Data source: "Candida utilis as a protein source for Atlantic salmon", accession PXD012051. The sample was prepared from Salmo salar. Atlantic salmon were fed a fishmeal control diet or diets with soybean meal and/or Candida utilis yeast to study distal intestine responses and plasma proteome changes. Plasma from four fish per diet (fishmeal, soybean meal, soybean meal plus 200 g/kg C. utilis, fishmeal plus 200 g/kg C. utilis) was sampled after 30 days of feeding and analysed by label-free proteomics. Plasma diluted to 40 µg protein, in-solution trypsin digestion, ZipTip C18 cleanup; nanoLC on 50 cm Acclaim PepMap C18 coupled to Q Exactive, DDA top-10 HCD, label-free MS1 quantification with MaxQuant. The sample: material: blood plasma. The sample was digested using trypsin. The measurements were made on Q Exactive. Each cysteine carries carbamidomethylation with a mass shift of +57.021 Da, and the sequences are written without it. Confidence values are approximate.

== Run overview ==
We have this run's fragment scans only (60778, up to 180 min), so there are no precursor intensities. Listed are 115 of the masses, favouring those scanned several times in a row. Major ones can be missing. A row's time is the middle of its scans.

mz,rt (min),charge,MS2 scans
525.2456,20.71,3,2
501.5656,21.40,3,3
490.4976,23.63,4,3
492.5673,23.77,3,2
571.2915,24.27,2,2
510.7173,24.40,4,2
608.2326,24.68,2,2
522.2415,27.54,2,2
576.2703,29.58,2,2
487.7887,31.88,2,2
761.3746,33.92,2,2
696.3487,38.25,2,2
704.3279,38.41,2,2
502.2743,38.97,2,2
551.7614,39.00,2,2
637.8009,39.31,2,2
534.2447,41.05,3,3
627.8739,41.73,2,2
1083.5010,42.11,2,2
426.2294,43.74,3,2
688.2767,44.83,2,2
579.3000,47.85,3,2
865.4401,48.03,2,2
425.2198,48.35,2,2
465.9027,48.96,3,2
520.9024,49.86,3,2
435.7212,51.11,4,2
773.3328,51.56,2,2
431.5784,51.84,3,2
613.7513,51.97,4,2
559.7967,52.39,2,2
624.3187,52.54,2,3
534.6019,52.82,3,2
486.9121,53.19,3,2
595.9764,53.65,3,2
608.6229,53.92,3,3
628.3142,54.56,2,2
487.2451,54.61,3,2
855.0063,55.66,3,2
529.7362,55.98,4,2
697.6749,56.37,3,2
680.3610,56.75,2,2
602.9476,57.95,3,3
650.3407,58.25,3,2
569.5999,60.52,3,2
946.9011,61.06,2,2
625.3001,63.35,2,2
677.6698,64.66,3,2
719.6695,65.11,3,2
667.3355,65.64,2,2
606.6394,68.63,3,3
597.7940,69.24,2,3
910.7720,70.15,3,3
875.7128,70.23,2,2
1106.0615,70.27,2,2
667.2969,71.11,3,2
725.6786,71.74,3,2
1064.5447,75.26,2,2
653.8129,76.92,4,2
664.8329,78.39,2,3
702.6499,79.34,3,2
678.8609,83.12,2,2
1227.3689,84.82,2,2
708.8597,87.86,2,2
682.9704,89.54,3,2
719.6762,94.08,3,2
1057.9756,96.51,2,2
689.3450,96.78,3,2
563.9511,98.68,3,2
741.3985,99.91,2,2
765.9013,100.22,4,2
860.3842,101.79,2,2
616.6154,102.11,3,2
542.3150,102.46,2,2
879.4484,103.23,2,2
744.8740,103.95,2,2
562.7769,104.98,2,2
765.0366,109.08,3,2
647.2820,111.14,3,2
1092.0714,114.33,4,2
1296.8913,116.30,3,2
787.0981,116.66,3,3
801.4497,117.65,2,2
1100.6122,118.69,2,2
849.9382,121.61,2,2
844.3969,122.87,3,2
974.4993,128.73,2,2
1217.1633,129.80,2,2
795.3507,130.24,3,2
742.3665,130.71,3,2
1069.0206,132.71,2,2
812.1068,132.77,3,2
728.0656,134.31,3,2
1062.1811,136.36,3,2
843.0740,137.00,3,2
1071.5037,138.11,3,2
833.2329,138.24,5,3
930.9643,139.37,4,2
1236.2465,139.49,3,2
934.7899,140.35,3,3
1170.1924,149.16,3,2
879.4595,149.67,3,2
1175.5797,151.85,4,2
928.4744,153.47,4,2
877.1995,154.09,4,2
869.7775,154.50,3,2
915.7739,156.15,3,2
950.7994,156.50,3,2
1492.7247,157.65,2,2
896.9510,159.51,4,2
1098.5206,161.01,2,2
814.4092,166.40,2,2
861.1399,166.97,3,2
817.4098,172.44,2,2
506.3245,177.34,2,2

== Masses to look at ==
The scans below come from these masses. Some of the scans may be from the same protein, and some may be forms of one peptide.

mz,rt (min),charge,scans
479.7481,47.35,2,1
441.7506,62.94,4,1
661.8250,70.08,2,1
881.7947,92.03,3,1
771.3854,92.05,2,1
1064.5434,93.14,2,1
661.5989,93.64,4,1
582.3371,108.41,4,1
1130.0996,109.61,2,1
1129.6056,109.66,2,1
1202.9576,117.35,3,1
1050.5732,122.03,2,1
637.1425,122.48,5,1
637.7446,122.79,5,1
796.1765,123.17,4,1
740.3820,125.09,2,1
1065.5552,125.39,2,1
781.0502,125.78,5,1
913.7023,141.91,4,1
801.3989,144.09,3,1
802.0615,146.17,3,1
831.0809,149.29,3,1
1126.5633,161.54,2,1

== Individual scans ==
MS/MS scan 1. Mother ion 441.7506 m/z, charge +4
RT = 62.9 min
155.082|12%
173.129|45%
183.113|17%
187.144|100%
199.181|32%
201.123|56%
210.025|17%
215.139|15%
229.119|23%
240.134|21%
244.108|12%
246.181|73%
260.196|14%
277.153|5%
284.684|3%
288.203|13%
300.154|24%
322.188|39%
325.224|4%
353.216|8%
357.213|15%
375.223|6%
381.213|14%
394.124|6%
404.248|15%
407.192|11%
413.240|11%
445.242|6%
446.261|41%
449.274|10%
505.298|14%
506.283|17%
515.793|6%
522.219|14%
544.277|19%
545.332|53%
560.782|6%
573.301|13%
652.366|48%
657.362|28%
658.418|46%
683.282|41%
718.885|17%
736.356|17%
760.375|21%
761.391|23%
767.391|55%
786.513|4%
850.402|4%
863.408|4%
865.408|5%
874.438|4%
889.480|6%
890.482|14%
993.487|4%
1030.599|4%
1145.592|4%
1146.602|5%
Ions assigned: a2 187.144, y2 246.181, y5 545.332, y6 658.418, y4 446.261, internal VAE 300.154, y12(2+) 718.885, b2 215.139, y3-18 357.213, internal KYDD 522.219, y10(2+) 573.301, internal KYD 407.192, internal IVAE 413.240, y8-18(2+) 449.274, internal YDD 394.124, y9(2+) 515.793, y3 375.223, y10+i 1146.602, y9 1030.599, y7 786.513, y10 1145.592
Plausible peptides:
#1 ITLKYDDEKIVAEVK, probability 99%

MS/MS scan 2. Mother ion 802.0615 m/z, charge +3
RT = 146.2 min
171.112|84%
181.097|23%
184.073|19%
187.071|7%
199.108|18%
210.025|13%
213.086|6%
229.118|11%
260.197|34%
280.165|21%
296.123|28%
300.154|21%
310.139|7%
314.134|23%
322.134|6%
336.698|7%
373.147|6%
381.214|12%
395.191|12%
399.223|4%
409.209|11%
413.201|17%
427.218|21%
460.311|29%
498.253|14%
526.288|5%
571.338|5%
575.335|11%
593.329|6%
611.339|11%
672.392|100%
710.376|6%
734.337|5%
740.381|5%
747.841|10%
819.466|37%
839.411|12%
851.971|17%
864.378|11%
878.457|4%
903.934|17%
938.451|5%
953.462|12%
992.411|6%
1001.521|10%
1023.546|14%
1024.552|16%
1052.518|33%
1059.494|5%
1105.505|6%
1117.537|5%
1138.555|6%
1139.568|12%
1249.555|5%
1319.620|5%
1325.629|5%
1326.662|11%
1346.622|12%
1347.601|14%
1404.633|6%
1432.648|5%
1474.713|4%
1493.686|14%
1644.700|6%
Ions assigned: y6 672.392, b2 171.112, y7 819.466, y2 260.197, y4 460.311, internal PDT-18 296.123, internal PT-18 181.097, internal PDT 314.134, internal EPTV 427.218, b3 300.154, internal PT 199.108, internal PDTV 413.201, y9+i 1024.552, y12 1347.601, b5 498.253, y9 1023.546, y5 575.335, internal VE 229.118, internal PTVEAL 611.339, y13(2+) 747.841, y6(2+) 336.698, internal PD 213.086, b12-18 1249.555, internal PDTVL 526.288, y20(2+) 1117.537
Plausible peptides:
#1 GLEPTVEALFGENGFFPDTVLK with an aluminium ion in place of three protons (+23.958 Da); the site is not settled, probability 90%

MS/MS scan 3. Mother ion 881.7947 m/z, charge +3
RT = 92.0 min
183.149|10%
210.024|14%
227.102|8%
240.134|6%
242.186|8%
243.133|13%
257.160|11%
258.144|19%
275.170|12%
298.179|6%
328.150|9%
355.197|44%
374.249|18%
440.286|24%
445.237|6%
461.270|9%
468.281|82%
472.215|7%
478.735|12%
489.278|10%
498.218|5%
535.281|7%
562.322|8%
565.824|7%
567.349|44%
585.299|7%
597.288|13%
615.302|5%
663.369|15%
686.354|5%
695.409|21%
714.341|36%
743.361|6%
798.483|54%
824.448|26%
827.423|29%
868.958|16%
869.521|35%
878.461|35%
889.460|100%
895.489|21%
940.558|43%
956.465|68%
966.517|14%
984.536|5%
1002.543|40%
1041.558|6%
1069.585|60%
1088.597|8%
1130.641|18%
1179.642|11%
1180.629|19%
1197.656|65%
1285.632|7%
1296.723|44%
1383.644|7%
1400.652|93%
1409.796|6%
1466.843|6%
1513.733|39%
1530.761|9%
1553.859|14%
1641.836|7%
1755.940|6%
Ions assigned: y8 889.460, b12 1400.652, internal KLPE 468.281, b8 956.465, y9 1002.543, b13 1513.733, b6 714.341, b7 827.423, y2-17 258.144, y10 1130.641, b15-18(2+) 868.958, y6 663.369, internal EL 243.133, y2 275.170, b8(2+) 478.735, y2-18 257.160, y4 461.270, internal PET 328.150, y5 562.322, internal PE 227.102, internal IK 242.186, b9(2+) 535.281, b11 1285.632, b14 1641.836, b4 472.215, b12-17 1383.644, y10(2+) 565.824, b5 585.299, y8(2+) 445.237, internal PETTSV 615.302, y9-18 984.536
Plausible peptides:
#1 RGEELELELESDIKLPETTSVQK, probability 99%

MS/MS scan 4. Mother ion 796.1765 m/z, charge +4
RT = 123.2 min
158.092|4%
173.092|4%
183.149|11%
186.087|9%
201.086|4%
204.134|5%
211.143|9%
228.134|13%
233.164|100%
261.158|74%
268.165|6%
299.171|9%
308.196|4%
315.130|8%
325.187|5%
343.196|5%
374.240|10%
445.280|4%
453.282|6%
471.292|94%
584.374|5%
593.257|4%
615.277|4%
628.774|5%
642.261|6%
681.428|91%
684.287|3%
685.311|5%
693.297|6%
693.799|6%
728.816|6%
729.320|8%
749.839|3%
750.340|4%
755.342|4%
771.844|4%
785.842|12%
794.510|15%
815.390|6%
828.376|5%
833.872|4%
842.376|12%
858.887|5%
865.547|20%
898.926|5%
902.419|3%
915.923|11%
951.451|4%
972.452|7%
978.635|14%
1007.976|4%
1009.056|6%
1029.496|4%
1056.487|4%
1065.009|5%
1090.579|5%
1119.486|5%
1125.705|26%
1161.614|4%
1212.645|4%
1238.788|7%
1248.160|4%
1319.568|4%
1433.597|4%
Ions assigned: a2 233.164, y5 471.292, y7 681.428, b2 261.158, y11 1125.705, y9 865.547, y8 794.510, y10 978.635, internal LN 228.134, internal IP-28 183.149, b3 374.240, internal LNA 299.171, internal IP 211.143, internal NA 186.087, internal NAE 315.130, b17(2+) 972.452, y12 1238.788, y18(2+) 1009.056, internal PLG 268.165, internal PLGG 325.187, y2 204.134, y19(2+) 1090.579, y6 584.374, internal AT 173.092, internal AE 201.086, internal NA-28 158.092, internal PLP 308.196, internal IFIA 445.280, y21(2+) 1161.614
Plausible peptides:
#1 LFLNAEATAAYHFNNEHIFIAIPLPLGGK, probability 98%

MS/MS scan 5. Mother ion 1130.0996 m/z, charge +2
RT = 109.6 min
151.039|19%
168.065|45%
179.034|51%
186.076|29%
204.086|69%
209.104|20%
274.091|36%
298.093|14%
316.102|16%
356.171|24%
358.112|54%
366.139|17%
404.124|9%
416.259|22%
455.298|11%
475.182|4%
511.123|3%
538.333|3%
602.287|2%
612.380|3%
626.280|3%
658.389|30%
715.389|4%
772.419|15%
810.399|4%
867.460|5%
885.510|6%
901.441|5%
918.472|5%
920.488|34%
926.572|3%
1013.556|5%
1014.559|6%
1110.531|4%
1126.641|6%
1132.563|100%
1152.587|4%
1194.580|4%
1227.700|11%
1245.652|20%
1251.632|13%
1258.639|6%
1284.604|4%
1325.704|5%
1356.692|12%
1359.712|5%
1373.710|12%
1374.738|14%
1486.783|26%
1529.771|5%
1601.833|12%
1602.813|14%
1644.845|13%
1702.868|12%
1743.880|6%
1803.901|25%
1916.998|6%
Ions assigned: y10 1132.563, y8 920.488, y6 658.389, y13 1486.783, y16 1803.901, y4 416.259, y11 1245.652, b7 772.419, y12 1373.710, y15 1702.868, y14 1601.833, y12-17 1356.692, b4 455.298, b10 1126.641, y17 1916.998, b9+i 1014.559, b8 885.510, b9 1013.556, internal PDFD 475.182, b5-18 538.333
Plausible peptides:
#1 KNVITTDIQIPDFDLEAGIR selected as M+1, probability 90%

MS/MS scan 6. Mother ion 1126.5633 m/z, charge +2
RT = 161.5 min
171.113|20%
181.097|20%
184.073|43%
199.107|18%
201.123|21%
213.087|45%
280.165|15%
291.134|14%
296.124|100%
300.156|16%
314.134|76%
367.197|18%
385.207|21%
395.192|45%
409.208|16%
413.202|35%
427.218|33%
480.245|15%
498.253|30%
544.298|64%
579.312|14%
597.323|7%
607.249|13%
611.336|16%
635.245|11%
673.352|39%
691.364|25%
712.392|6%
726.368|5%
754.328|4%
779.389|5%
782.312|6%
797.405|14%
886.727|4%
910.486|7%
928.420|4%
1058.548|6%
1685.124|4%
Compared with scan 2, this peptide measures about 152.05 Da lighter. The peaks in common include scan 2's b2, b3 and b5.
Ions assigned: internal PDT-18 296.124, internal PDT 314.134, y5 544.298, y6-18 673.352, internal PDTV 413.202, internal EPTV 427.218, b5 498.253, y6 691.364, b2 171.113, internal PTVEAL 611.336, b3 300.156, b5-18 480.245, b6-18 579.312, b8 797.405, b6 597.323, b9 910.486, b7 726.368, b8-18 779.389
Plausible peptides:
#1 GLEPTVEALFGENGFFPDTVL, probability 90%

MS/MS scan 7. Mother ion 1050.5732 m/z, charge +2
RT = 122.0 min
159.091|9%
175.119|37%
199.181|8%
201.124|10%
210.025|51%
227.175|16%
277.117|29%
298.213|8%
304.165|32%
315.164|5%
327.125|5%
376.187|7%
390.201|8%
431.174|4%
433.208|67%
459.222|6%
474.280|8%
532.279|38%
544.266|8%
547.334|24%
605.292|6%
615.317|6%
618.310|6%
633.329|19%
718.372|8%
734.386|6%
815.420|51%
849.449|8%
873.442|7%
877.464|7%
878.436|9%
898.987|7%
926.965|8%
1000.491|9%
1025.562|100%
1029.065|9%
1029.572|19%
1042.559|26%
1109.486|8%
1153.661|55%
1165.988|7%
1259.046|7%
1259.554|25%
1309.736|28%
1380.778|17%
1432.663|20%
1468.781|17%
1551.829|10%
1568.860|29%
Ions assigned: y9 1025.562, b3 433.208, y10 1153.661, y7 815.420, b4 532.279, y1 175.119, b2 304.165, internal FE 277.117, y15 1568.860, y12 1309.736, b5 633.329, y13 1380.778, y15-17 1551.829, internal VT 201.124, y6 718.372, y17(2+) 898.987, internal FEV 376.187, b5-18 615.317, internal SAGV 315.164
Plausible peptides:
#1 [Carbamyl]-LFEVTSAGVKPIPSLVEDR, probability 90%

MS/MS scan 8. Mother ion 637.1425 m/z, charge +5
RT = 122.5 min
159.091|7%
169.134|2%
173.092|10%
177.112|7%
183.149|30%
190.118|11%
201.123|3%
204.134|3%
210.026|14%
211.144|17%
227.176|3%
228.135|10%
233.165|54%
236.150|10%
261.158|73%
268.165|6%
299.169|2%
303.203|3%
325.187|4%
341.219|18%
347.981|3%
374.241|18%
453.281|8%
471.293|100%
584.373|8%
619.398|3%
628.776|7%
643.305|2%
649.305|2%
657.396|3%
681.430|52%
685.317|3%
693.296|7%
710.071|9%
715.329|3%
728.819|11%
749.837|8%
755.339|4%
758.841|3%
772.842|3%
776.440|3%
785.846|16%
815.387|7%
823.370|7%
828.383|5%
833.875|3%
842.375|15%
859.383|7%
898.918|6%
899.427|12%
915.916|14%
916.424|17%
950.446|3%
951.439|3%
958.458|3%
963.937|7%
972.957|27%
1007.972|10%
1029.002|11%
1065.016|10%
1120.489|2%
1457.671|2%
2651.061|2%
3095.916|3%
Same neutral mass as scan 4, at another charge. Shared peaks include that scan's b2, b3, y2, y5, y6 and y7.
Ions assigned: y5 471.293, b2 261.158, a2 233.165, y7 681.430, internal IP-28 183.149, y7(2+) 341.219, b3 374.241, internal IP 211.144, b18(2+) 1029.002, y5(2+) 236.150, internal AT 173.092, internal LN 228.135, y6 584.373, b17-17(2+) 963.937, internal PLG 268.165, internal PLGG 325.187, y2 204.134, internal LNA 299.169, b12-17(2+) 643.305
Plausible peptides:
#1 LFLNAEATAAYHFNNEHIFIAIPLPLGGK, probability 90%

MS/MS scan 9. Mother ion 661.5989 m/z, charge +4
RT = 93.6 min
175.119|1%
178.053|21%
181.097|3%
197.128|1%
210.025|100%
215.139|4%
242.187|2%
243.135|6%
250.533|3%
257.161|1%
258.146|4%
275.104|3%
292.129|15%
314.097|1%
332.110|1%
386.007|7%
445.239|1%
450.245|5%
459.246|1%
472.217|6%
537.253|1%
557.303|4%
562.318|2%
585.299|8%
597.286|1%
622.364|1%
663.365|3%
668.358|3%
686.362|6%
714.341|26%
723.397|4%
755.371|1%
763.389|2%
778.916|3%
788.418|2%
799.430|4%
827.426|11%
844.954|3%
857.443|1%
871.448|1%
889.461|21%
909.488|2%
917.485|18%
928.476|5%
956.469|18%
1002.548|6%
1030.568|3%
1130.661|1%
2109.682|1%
The same neutral mass as scan 3, in a different charge state, but 2 min later. Shared peaks include that scan's b6, b7, b8, y5, y6, y8, y8(2+) and y9.
Ions assigned: b6 714.341, y8 889.461, b8 956.469, b16-18(2+) 917.485, b7 827.426, b5 585.299, b4 472.217, y9 1002.548, a8 928.476, y2-17 258.146, a7 799.430, y13(2+) 723.397, a5 557.303, y6 663.365, y14-18(2+) 778.916, y5 562.318, internal ESD 332.110, y11(2+) 622.364, y2-18 257.161, y8(2+) 445.239, y8-18 871.448, internal ESD-18 314.097
Plausible peptides:
#1 RGEELELELESDIKLPETTSVQK, probability 99%

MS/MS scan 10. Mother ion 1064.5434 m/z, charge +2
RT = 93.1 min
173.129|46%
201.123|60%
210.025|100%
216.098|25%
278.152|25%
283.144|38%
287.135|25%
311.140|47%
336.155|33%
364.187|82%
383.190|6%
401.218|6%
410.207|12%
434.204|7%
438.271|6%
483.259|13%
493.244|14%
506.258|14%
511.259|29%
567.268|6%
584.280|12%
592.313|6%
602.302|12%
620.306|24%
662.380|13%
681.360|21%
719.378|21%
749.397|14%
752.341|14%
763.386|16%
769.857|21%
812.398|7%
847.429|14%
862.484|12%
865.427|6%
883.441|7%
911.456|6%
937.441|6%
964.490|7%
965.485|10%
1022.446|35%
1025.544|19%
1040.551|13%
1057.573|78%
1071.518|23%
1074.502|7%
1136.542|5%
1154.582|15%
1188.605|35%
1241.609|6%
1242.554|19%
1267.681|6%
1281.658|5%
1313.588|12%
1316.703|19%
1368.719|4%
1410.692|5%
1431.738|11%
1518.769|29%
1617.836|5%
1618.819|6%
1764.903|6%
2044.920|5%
Ions assigned: b3 364.187, y9 1057.573, b2 201.123, internal YF 311.140, a2 173.129, internal YF-28 283.144, y10 1188.605, b4 511.259, y13 1518.769, y2 278.152, y5 620.306, b9 1071.518, internal PLQVNE 681.360, y6 719.378, y11 1316.703, y7 847.429, b4-18 493.244, y4 506.258, y9-17 1040.551, a4 483.259, internal VYF 410.207, y5-18 602.302, y12 1431.738, y16(2+) 964.490, internal PLQV 438.271, b5-18 592.313, y15 1764.903, y14 1617.836, b11 1281.658
Plausible peptides:
#1 TVYFVSDKMPLQVNEVMK, probability 99%

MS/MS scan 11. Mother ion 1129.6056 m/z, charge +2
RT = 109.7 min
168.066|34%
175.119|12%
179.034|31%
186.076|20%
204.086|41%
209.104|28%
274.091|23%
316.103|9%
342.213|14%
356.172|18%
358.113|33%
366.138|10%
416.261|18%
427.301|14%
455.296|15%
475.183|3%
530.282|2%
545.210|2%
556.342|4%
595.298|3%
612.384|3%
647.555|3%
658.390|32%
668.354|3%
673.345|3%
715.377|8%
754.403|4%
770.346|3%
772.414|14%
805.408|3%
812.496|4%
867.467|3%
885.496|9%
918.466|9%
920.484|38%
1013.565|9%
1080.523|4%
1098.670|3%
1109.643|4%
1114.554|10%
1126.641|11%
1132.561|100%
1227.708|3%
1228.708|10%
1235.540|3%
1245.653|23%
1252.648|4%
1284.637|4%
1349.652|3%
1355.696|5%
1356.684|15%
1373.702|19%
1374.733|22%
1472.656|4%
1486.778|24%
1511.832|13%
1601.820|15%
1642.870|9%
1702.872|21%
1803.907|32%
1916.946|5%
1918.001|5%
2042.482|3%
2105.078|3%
Ions assigned: y10 1132.561, y8 920.484, y16 1803.907, y6 658.390, y13 1486.778, y11 1245.653, y15 1702.872, y12 1373.702, y4 416.261, b4 455.296, y14 1601.820, y12-17 1356.684, b3 342.213, a4 427.301, b7 772.414, y1 175.119, b10 1126.641, y10-18 1114.554, b9 1013.565, b8 885.496, y12-18 1355.696, b5 556.342, b7-18 754.403, internal PDFD 475.183
Plausible peptides:
#1 KNVITTDIQIPDFDLEAGIR, probability 99%

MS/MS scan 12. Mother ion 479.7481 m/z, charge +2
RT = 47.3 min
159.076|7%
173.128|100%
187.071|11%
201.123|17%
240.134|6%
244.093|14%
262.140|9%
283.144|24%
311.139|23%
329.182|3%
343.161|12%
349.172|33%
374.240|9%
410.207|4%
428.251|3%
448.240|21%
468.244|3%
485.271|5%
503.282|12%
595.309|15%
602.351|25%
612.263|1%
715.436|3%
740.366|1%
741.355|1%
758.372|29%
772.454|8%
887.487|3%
Compared with scan 10, the neutral mass is about 1169.59 Da lighter. Recurring here: that scan's b2. Moved by the same mass: that scan's y12 to 262.140 (y2 here), y13 to 349.172 (y3 here), y14 to 448.240 (y4 here), y15 to 595.309 (y5 here).
Ions assigned: a2 173.128, y3 349.172, y6 758.372, internal YF-28 283.144, internal YF 311.139, y4 448.240, b2 201.123, y5 595.309, y2 262.140, internal VYF 410.207, y6-18 740.366
Plausible peptides:
#1 TVYFVSDK, probability 99%
Likely interfering peptide: ADGLVENLK (2+), giving b2 187.071, b3 244.093, y3 374.240, y4 503.282, y5 602.351, y6 715.436, y7 772.454, y8 887.487

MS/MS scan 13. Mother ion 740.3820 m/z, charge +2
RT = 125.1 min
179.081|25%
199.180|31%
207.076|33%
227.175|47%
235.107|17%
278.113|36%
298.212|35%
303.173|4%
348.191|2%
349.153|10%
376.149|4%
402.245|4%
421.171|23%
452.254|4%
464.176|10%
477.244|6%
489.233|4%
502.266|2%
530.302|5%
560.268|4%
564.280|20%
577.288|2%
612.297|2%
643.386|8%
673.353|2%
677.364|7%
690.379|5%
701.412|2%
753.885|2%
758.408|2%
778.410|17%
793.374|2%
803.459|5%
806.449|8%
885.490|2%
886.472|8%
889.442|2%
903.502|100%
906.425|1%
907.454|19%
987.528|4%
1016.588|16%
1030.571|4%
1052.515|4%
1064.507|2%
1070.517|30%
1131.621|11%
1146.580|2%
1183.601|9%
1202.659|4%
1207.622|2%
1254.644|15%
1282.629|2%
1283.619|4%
Ions assigned: y7 903.502, b2 278.113, b1 207.076, a1 179.081, y8 1016.588, y9 1131.621, b3 349.153, b4 464.176, y5 643.386, y6 806.449, y7-17 886.472, y4 530.302, y10 1202.659, internal DIPY 489.233, y7(2+) 452.254, y3 402.245, internal PYLQ 502.266
Plausible peptides:
#1 [Carbamyl]-YAADIPYLQNLR, probability 90%

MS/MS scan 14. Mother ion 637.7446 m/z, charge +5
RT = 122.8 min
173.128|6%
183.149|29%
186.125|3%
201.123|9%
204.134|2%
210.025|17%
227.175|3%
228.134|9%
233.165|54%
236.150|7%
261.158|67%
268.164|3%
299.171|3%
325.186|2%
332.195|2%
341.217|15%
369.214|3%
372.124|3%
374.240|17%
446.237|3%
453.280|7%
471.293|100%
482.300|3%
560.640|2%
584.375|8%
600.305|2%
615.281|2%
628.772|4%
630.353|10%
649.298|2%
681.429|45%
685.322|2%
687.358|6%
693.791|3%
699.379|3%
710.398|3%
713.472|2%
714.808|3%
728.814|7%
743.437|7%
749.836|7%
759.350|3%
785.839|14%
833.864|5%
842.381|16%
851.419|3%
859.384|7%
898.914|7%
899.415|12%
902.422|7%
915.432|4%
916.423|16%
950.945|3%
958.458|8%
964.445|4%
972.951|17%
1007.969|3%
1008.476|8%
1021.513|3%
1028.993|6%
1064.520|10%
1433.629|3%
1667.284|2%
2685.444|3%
Ions assigned: y5 471.293, b2 261.158, a2 233.165, y7 681.429, b3 374.240, y7(2+) 341.217, internal LN 228.134, y6 584.375, y5(2+) 236.150, b18(2+) 1028.993, internal PLG 268.164, internal FLNA 446.237, internal LNA 299.171, y2-18 186.125, y2 204.134, internal FIA 332.195, internal PLGG 325.186
Plausible peptides:
#1 LFLNAEATAAYHFNNEHIFIAIPLPLGGK selected as M+3, probability 85%

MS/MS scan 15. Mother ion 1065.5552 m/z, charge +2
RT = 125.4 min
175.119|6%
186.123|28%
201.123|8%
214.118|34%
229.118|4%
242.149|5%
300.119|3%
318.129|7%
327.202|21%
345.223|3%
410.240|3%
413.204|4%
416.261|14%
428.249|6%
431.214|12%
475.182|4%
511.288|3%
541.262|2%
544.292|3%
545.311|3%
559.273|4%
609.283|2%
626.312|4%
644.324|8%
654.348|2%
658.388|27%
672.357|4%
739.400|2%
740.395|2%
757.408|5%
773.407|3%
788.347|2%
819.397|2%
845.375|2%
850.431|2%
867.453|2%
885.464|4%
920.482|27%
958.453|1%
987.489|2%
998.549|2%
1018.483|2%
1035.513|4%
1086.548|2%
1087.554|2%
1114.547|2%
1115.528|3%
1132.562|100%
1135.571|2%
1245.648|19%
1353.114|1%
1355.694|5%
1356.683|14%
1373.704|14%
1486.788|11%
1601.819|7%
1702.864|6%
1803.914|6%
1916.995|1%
Compared with scan 11, this peptide measures about 128.10 Da lighter. Shared peaks include scan 11's y8, y10, y11, y12, y13, y14, y15 and y16. Moved by the same mass: that scan's b3 to 214.118 (b2 here), b4 to 327.202 (b3 here), b5 to 428.249 (b4 here), b7 to 644.324 (b6 here), b8 to 757.408 (b7 here).
Ions assigned: y10 1132.562, b2 214.118, a2 186.123, y8 920.482, y6 658.388, b3 327.202, y11 1245.648, y4 416.261, y12-17 1356.683, y12 1373.704, internal ITTD 431.214, y13 1486.788, b6 644.324, internal DI-28 201.123, y14 1601.819, internal TTD 318.129, y16 1803.914, y15 1702.864, b4 428.249, y1 175.119, y12-18 1355.694, internal IQ 242.149, b7 757.408, internal PDFD 475.182, b8 885.464, internal DI 229.118, b6-18 626.312, y9 1035.513, b5-18 511.288, b4-18 410.240, y3 345.223, internal TTD-18 300.119, y7 773.407, y10-17 1115.528, y9-17 1018.483, b8-18 867.453, b7-18 739.400, b9 998.549, y10-18 1114.547, y17 1916.995
Plausible peptides:
#1 NVITTDIQIPDFDLEAGIR, probability 99%

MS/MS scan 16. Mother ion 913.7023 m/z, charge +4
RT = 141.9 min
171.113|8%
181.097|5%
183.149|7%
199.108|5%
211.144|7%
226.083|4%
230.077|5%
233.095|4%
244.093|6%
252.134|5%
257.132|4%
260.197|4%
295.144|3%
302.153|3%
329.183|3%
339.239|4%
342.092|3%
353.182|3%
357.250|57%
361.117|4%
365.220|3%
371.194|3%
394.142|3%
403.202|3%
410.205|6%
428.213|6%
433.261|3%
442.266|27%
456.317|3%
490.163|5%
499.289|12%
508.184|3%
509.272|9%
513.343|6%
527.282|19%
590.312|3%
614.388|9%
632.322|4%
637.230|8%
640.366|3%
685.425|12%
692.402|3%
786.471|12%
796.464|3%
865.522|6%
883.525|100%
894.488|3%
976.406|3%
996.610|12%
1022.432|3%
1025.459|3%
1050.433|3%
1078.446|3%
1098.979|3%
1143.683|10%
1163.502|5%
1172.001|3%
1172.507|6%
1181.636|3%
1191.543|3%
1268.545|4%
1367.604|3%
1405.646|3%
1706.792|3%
Ions assigned: y9 883.525, y3 357.250, y9(2+) 442.266, internal PTATGV 527.282, y10 996.610, y8 786.471, y7 685.425, y11 1143.683, y6 614.388, b2 171.113, internal LP-28 183.149, internal LP 211.144, internal PTATG 428.213, internal NE 244.093, y5 513.343, y9-18 865.522, internal DN 230.077, internal PT 199.108, internal PT-18 181.097, internal MT 233.095, internal NE-18 226.083, y2 260.197, y3-18 339.239, b3 302.153, b9 976.406, internal ATGV 329.183, b15 1706.792, b4 403.202, y4 456.317, internal FF 295.144, y9-18(2+) 433.261, internal PTAT 371.194
Plausible peptides:
#1 GLMTNTDNEVFAHYIFM[Oxidation]DNEFFLPTATGVPLK selected as M+3, probability 80%
#2 GLMTNTDNEVFAHYIFM[Oxidation]DN[Deamidated]EFFLPTATGVPLK selected as M+2, probability 5%
The 1 Da shift has two readings: isotope or deamidation.

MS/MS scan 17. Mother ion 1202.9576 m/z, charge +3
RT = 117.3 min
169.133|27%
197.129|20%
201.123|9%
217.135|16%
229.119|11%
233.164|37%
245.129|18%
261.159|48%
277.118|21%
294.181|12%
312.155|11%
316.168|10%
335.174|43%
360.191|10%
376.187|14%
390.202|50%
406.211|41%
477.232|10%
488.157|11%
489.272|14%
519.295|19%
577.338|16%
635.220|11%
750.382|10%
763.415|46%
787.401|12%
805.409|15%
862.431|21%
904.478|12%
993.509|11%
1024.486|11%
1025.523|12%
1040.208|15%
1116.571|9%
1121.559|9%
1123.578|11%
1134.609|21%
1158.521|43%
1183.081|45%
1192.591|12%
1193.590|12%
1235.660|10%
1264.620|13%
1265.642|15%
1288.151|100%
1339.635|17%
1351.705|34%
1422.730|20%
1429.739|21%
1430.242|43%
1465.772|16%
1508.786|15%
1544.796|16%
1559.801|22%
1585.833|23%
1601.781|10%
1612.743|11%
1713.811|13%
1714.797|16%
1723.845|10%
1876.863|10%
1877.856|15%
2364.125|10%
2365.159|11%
Ions assigned: no assignments
Plausible peptides: unidentified

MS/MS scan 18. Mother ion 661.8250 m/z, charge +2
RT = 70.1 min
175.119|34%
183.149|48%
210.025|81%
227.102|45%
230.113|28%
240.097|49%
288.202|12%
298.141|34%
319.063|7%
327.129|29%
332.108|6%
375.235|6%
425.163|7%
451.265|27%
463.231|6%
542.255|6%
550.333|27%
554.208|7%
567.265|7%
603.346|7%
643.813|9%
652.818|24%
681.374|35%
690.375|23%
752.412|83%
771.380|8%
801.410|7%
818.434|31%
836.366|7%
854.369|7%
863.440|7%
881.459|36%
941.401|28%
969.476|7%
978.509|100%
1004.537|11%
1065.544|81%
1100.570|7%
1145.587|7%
Ions assigned: y8 978.509, y6 752.412, y9 1065.544, b2-18 240.097, internal PE 227.102, y7 881.459, y5 681.374, y1 175.119, internal PEA 298.141, b3-18 327.129, a2 230.113, y4 550.333, y3 451.265, parent-18(2+) 652.818, y2 288.202, b8-18 854.369, y7-18 863.440, b5-17 554.208, b4-17 425.163
Plausible peptides:
#1 QESPEAMVYLR, probability 99%

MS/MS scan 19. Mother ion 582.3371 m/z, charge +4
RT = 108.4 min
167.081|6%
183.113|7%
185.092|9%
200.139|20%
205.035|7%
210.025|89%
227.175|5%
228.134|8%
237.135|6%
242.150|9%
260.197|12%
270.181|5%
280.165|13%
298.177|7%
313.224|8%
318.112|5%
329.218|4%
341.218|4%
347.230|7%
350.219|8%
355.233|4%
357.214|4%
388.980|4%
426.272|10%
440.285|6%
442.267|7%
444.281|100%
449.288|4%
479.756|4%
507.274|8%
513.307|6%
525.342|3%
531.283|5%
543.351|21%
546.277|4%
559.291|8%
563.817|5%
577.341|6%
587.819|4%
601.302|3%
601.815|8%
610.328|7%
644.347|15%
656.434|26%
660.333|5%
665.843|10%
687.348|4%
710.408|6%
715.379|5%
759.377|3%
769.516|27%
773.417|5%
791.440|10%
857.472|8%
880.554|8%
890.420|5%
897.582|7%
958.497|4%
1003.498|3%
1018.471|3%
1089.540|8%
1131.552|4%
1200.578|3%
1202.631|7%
Ions assigned: y4 444.281, y7 769.516, y6 656.434, y5 543.351, b2 200.139, b6 644.347, internal PSI-18 280.165, y2 260.197, b12(2+) 665.843, y4-18 426.272, internal LQ 242.150, internal PS 185.092, b10 1089.540, y8-17 880.554, b3 313.224, internal QV 228.134, b11(2+) 601.815, b4 442.267, y8 897.582, b2-17 183.113, internal PSI 298.177, b11 1202.631, y3 347.230, y8-18(2+) 440.285, b5 513.307, internal PS-18 167.081, internal LL 227.175, b13(2+) 715.379, internal DAM 318.112, b9(2+) 479.756, internal LQV 341.218, y3-18 329.218, internal QLL 355.233, b9 958.497, y8(2+) 449.288, y5-18 525.342
Plausible peptides:
#1 AKIEAMKDAMLQVQLLVPSIK, probability 99%

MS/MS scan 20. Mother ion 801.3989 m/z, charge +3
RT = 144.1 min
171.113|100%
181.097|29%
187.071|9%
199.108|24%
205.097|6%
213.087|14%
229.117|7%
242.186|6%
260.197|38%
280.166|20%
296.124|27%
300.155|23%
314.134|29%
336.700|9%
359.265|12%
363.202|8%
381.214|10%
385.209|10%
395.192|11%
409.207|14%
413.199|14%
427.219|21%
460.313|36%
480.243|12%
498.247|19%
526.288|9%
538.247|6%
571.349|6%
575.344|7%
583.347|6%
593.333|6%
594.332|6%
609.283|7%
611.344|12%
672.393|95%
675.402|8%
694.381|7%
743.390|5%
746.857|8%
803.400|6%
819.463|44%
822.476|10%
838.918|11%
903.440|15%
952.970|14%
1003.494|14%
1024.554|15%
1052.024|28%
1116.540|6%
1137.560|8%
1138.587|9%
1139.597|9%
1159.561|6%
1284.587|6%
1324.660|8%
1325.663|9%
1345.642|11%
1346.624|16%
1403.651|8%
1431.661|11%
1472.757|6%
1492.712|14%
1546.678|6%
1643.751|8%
Against scan 2, this peptide measures about 1.99 Da lighter. Recurring here: that scan's b2, b3, y2, y4, y5, y6, y6(2+) and y7. Moved by the same mass, divided by the ion's charge: that scan's y12 to 1345.642, y13(2+) to 746.857, y20(2+) to 1116.540.
Ions assigned: b2 171.113, y6 672.393, y7 819.463, y2 260.197, y4 460.313, internal PDT 314.134, internal PT-18 181.097, y19(2+) 1052.024, internal PDT-18 296.124, internal PT 199.108, b3 300.155, internal EPTV 427.219, y16(2+) 903.440, internal PD 213.087, y13 1492.712, y18(2+) 1003.494, y17(2+) 952.970, internal PTVEAL 611.344, b5-18 480.243, y3 359.265, y12 1345.642, y15(2+) 838.918, internal PDTVL 526.288, y6(2+) 336.700, y13(2+) 746.857, internal VE 229.117, y5 575.344, y2-18 242.186, internal FG 205.097, y20(2+) 1116.540, y14(2+) 803.400
Plausible peptides:
#1 GLEPTVEALFGENGFFPDTVLK with a sodium ion in place of a proton (+21.982 Da); the site is not settled, probability 90%

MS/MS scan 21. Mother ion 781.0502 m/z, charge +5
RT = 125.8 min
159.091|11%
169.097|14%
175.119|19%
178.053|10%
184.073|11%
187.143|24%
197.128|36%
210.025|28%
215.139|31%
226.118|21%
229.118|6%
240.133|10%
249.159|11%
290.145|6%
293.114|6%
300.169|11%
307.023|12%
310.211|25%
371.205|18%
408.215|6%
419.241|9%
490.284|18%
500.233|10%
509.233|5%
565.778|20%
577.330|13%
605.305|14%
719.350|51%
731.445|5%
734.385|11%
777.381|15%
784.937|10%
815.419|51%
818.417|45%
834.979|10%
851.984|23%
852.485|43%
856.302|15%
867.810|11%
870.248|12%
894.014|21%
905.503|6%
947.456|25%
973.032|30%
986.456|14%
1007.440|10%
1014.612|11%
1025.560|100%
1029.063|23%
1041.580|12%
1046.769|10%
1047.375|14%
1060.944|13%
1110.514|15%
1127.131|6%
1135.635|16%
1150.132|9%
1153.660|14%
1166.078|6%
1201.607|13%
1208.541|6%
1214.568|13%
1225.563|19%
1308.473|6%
Ions assigned: y9 1025.560, y7 815.419, b2-18 197.128, b2 215.139, b3-18 310.211, a2 187.143, y19(2+) 1029.063, internal GPA 226.118, y1 175.119, y32(3+) 1135.635, y10 1153.660, y10(2+) 577.330, y29(3+) 1041.580, y15(2+) 784.937, y21(2+) 1150.132, y7(2+) 408.215, y2 290.145
Plausible peptides:
#1 LTIPAPQGPAKLISITNKLFEVTSAGVKPIPSLVEDR selected as M+1, probability 85%

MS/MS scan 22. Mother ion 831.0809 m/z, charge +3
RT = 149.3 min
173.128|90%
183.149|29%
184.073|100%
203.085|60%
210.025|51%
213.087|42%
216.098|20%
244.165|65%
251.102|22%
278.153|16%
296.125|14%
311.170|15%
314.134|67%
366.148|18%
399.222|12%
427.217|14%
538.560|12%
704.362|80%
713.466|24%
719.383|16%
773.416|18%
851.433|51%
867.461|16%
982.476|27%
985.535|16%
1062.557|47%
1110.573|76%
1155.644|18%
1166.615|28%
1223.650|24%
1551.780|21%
Ions assigned: y6 704.362, y9 1110.573, internal PTD 314.134, b2 203.085, y7 851.433, y19(2+) 1062.557, y8 982.476, y10 1223.650, y13 1551.780, internal SAG 216.098, b3 366.148, y2 278.153, internal PTD-18 296.125, internal PTDL 427.217
Plausible peptides:
#1 MAYSAGLMIDNVLKMFPTDLMK selected as M+2, probability 90%

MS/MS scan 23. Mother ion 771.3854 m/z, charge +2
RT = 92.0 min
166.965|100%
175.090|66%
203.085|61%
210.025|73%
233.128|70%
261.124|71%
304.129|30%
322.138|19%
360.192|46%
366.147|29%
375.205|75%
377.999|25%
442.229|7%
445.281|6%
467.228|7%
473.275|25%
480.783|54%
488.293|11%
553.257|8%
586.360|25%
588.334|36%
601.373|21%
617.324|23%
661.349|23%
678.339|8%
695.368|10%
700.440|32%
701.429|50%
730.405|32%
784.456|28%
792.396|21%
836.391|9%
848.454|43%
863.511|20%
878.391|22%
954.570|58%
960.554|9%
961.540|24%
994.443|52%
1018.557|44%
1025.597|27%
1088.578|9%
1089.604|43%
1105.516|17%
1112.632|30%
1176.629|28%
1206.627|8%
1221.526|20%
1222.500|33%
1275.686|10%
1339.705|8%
Ions assigned: a2 175.090, b2 203.085, y6 701.429, y9 1018.557, y10 1089.604, y7 848.454, y5 588.334, internal AYS-18 304.129, y11-64 1112.632, b3 366.147, y11 1176.629, y7-64 784.456, y10-64 1025.597, y8 961.540, y12-18(2+) 661.349, internal AYS 322.138, y12-64 1275.686, y12 1339.705, internal IDNV 442.229
Plausible peptides:
#1 MAYSAGLM[Oxidation]IDNVLK, probability 99%

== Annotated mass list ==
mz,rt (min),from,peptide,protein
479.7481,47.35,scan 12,TVYFVSDK,apobb.1
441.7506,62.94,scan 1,ITLKYDDEKIVAEVK,apobb.1
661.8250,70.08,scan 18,QESPEAMVYLR,apobb.1
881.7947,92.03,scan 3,RGEELELELESDIKLPETTSVQK,apobb.1
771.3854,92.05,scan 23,MAYSAGLM[Oxidation]IDNVLK,apobb.1
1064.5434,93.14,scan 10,TVYFVSDKMPLQVNEVMK,apobb.1
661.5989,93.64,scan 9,RGEELELELESDIKLPETTSVQK,apobb.1
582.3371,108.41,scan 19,AKIEAMKDAMLQVQLLVPSIK,apobb.1
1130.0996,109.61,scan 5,KNVITTDIQIPDFDLEAGIR selected as M+1,apobb.1
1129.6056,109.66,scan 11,KNVITTDIQIPDFDLEAGIR,apobb.1
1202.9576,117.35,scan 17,unknown,-
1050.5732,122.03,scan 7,[Carbamyl]-LFEVTSAGVKPIPSLVEDR,apobb.1
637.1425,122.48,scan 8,LFLNAEATAAYHFNNEHIFIAIPLPLGGK,apobb.1
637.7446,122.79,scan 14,LFLNAEATAAYHFNNEHIFIAIPLPLGGK selected as M+3,apobb.1
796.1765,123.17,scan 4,LFLNAEATAAYHFNNEHIFIAIPLPLGGK,apobb.1
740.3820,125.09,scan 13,[Carbamyl]-YAADIPYLQNLR,apobb.1
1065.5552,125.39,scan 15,NVITTDIQIPDFDLEAGIR,apobb.1
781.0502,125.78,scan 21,LTIPAPQGPAKLISITNKLFEVTSAGVKPIPSLVEDR selected as M+1,apobb.1
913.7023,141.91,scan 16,GLMTNTDNEVFAHYIFM[Oxidation]DNEFFLPTATGVPLK selected as M+3 (uncertain),apobb.1
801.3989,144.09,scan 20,GLEPTVEALFGENGFFPDTVLK with a sodium ion in place of a proton (+21.982 Da) (unlocalised),apobb.1
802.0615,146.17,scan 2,"GLEPTVEALFGENGFFPDTVLK plus an aluminium ion in place of three protons (+23.958 Da), site not determined",apobb.1
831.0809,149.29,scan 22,MAYSAGLMIDNVLKMFPTDLMK selected as M+2,apobb.1
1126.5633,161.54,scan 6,GLEPTVEALFGENGFFPDTVL,apobb.1

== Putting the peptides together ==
- Scans 1, 2, 3, 4, 5, 6, 7, 8, 9, 10, 11, 12, 13, 14, 15, 16, 18, 19, 20, 21, 22 and 23: 17 peptides of Apolipoprotein B-100 isoform X1 (apobb.1, A0A1S3M8X5). These scans cover residues 667-706, 743-753, 770-823, 898-934, 1034-1053, 1087-1107, 1118-1155, 1209-1220 and 1233-1261 of its 3630 residues.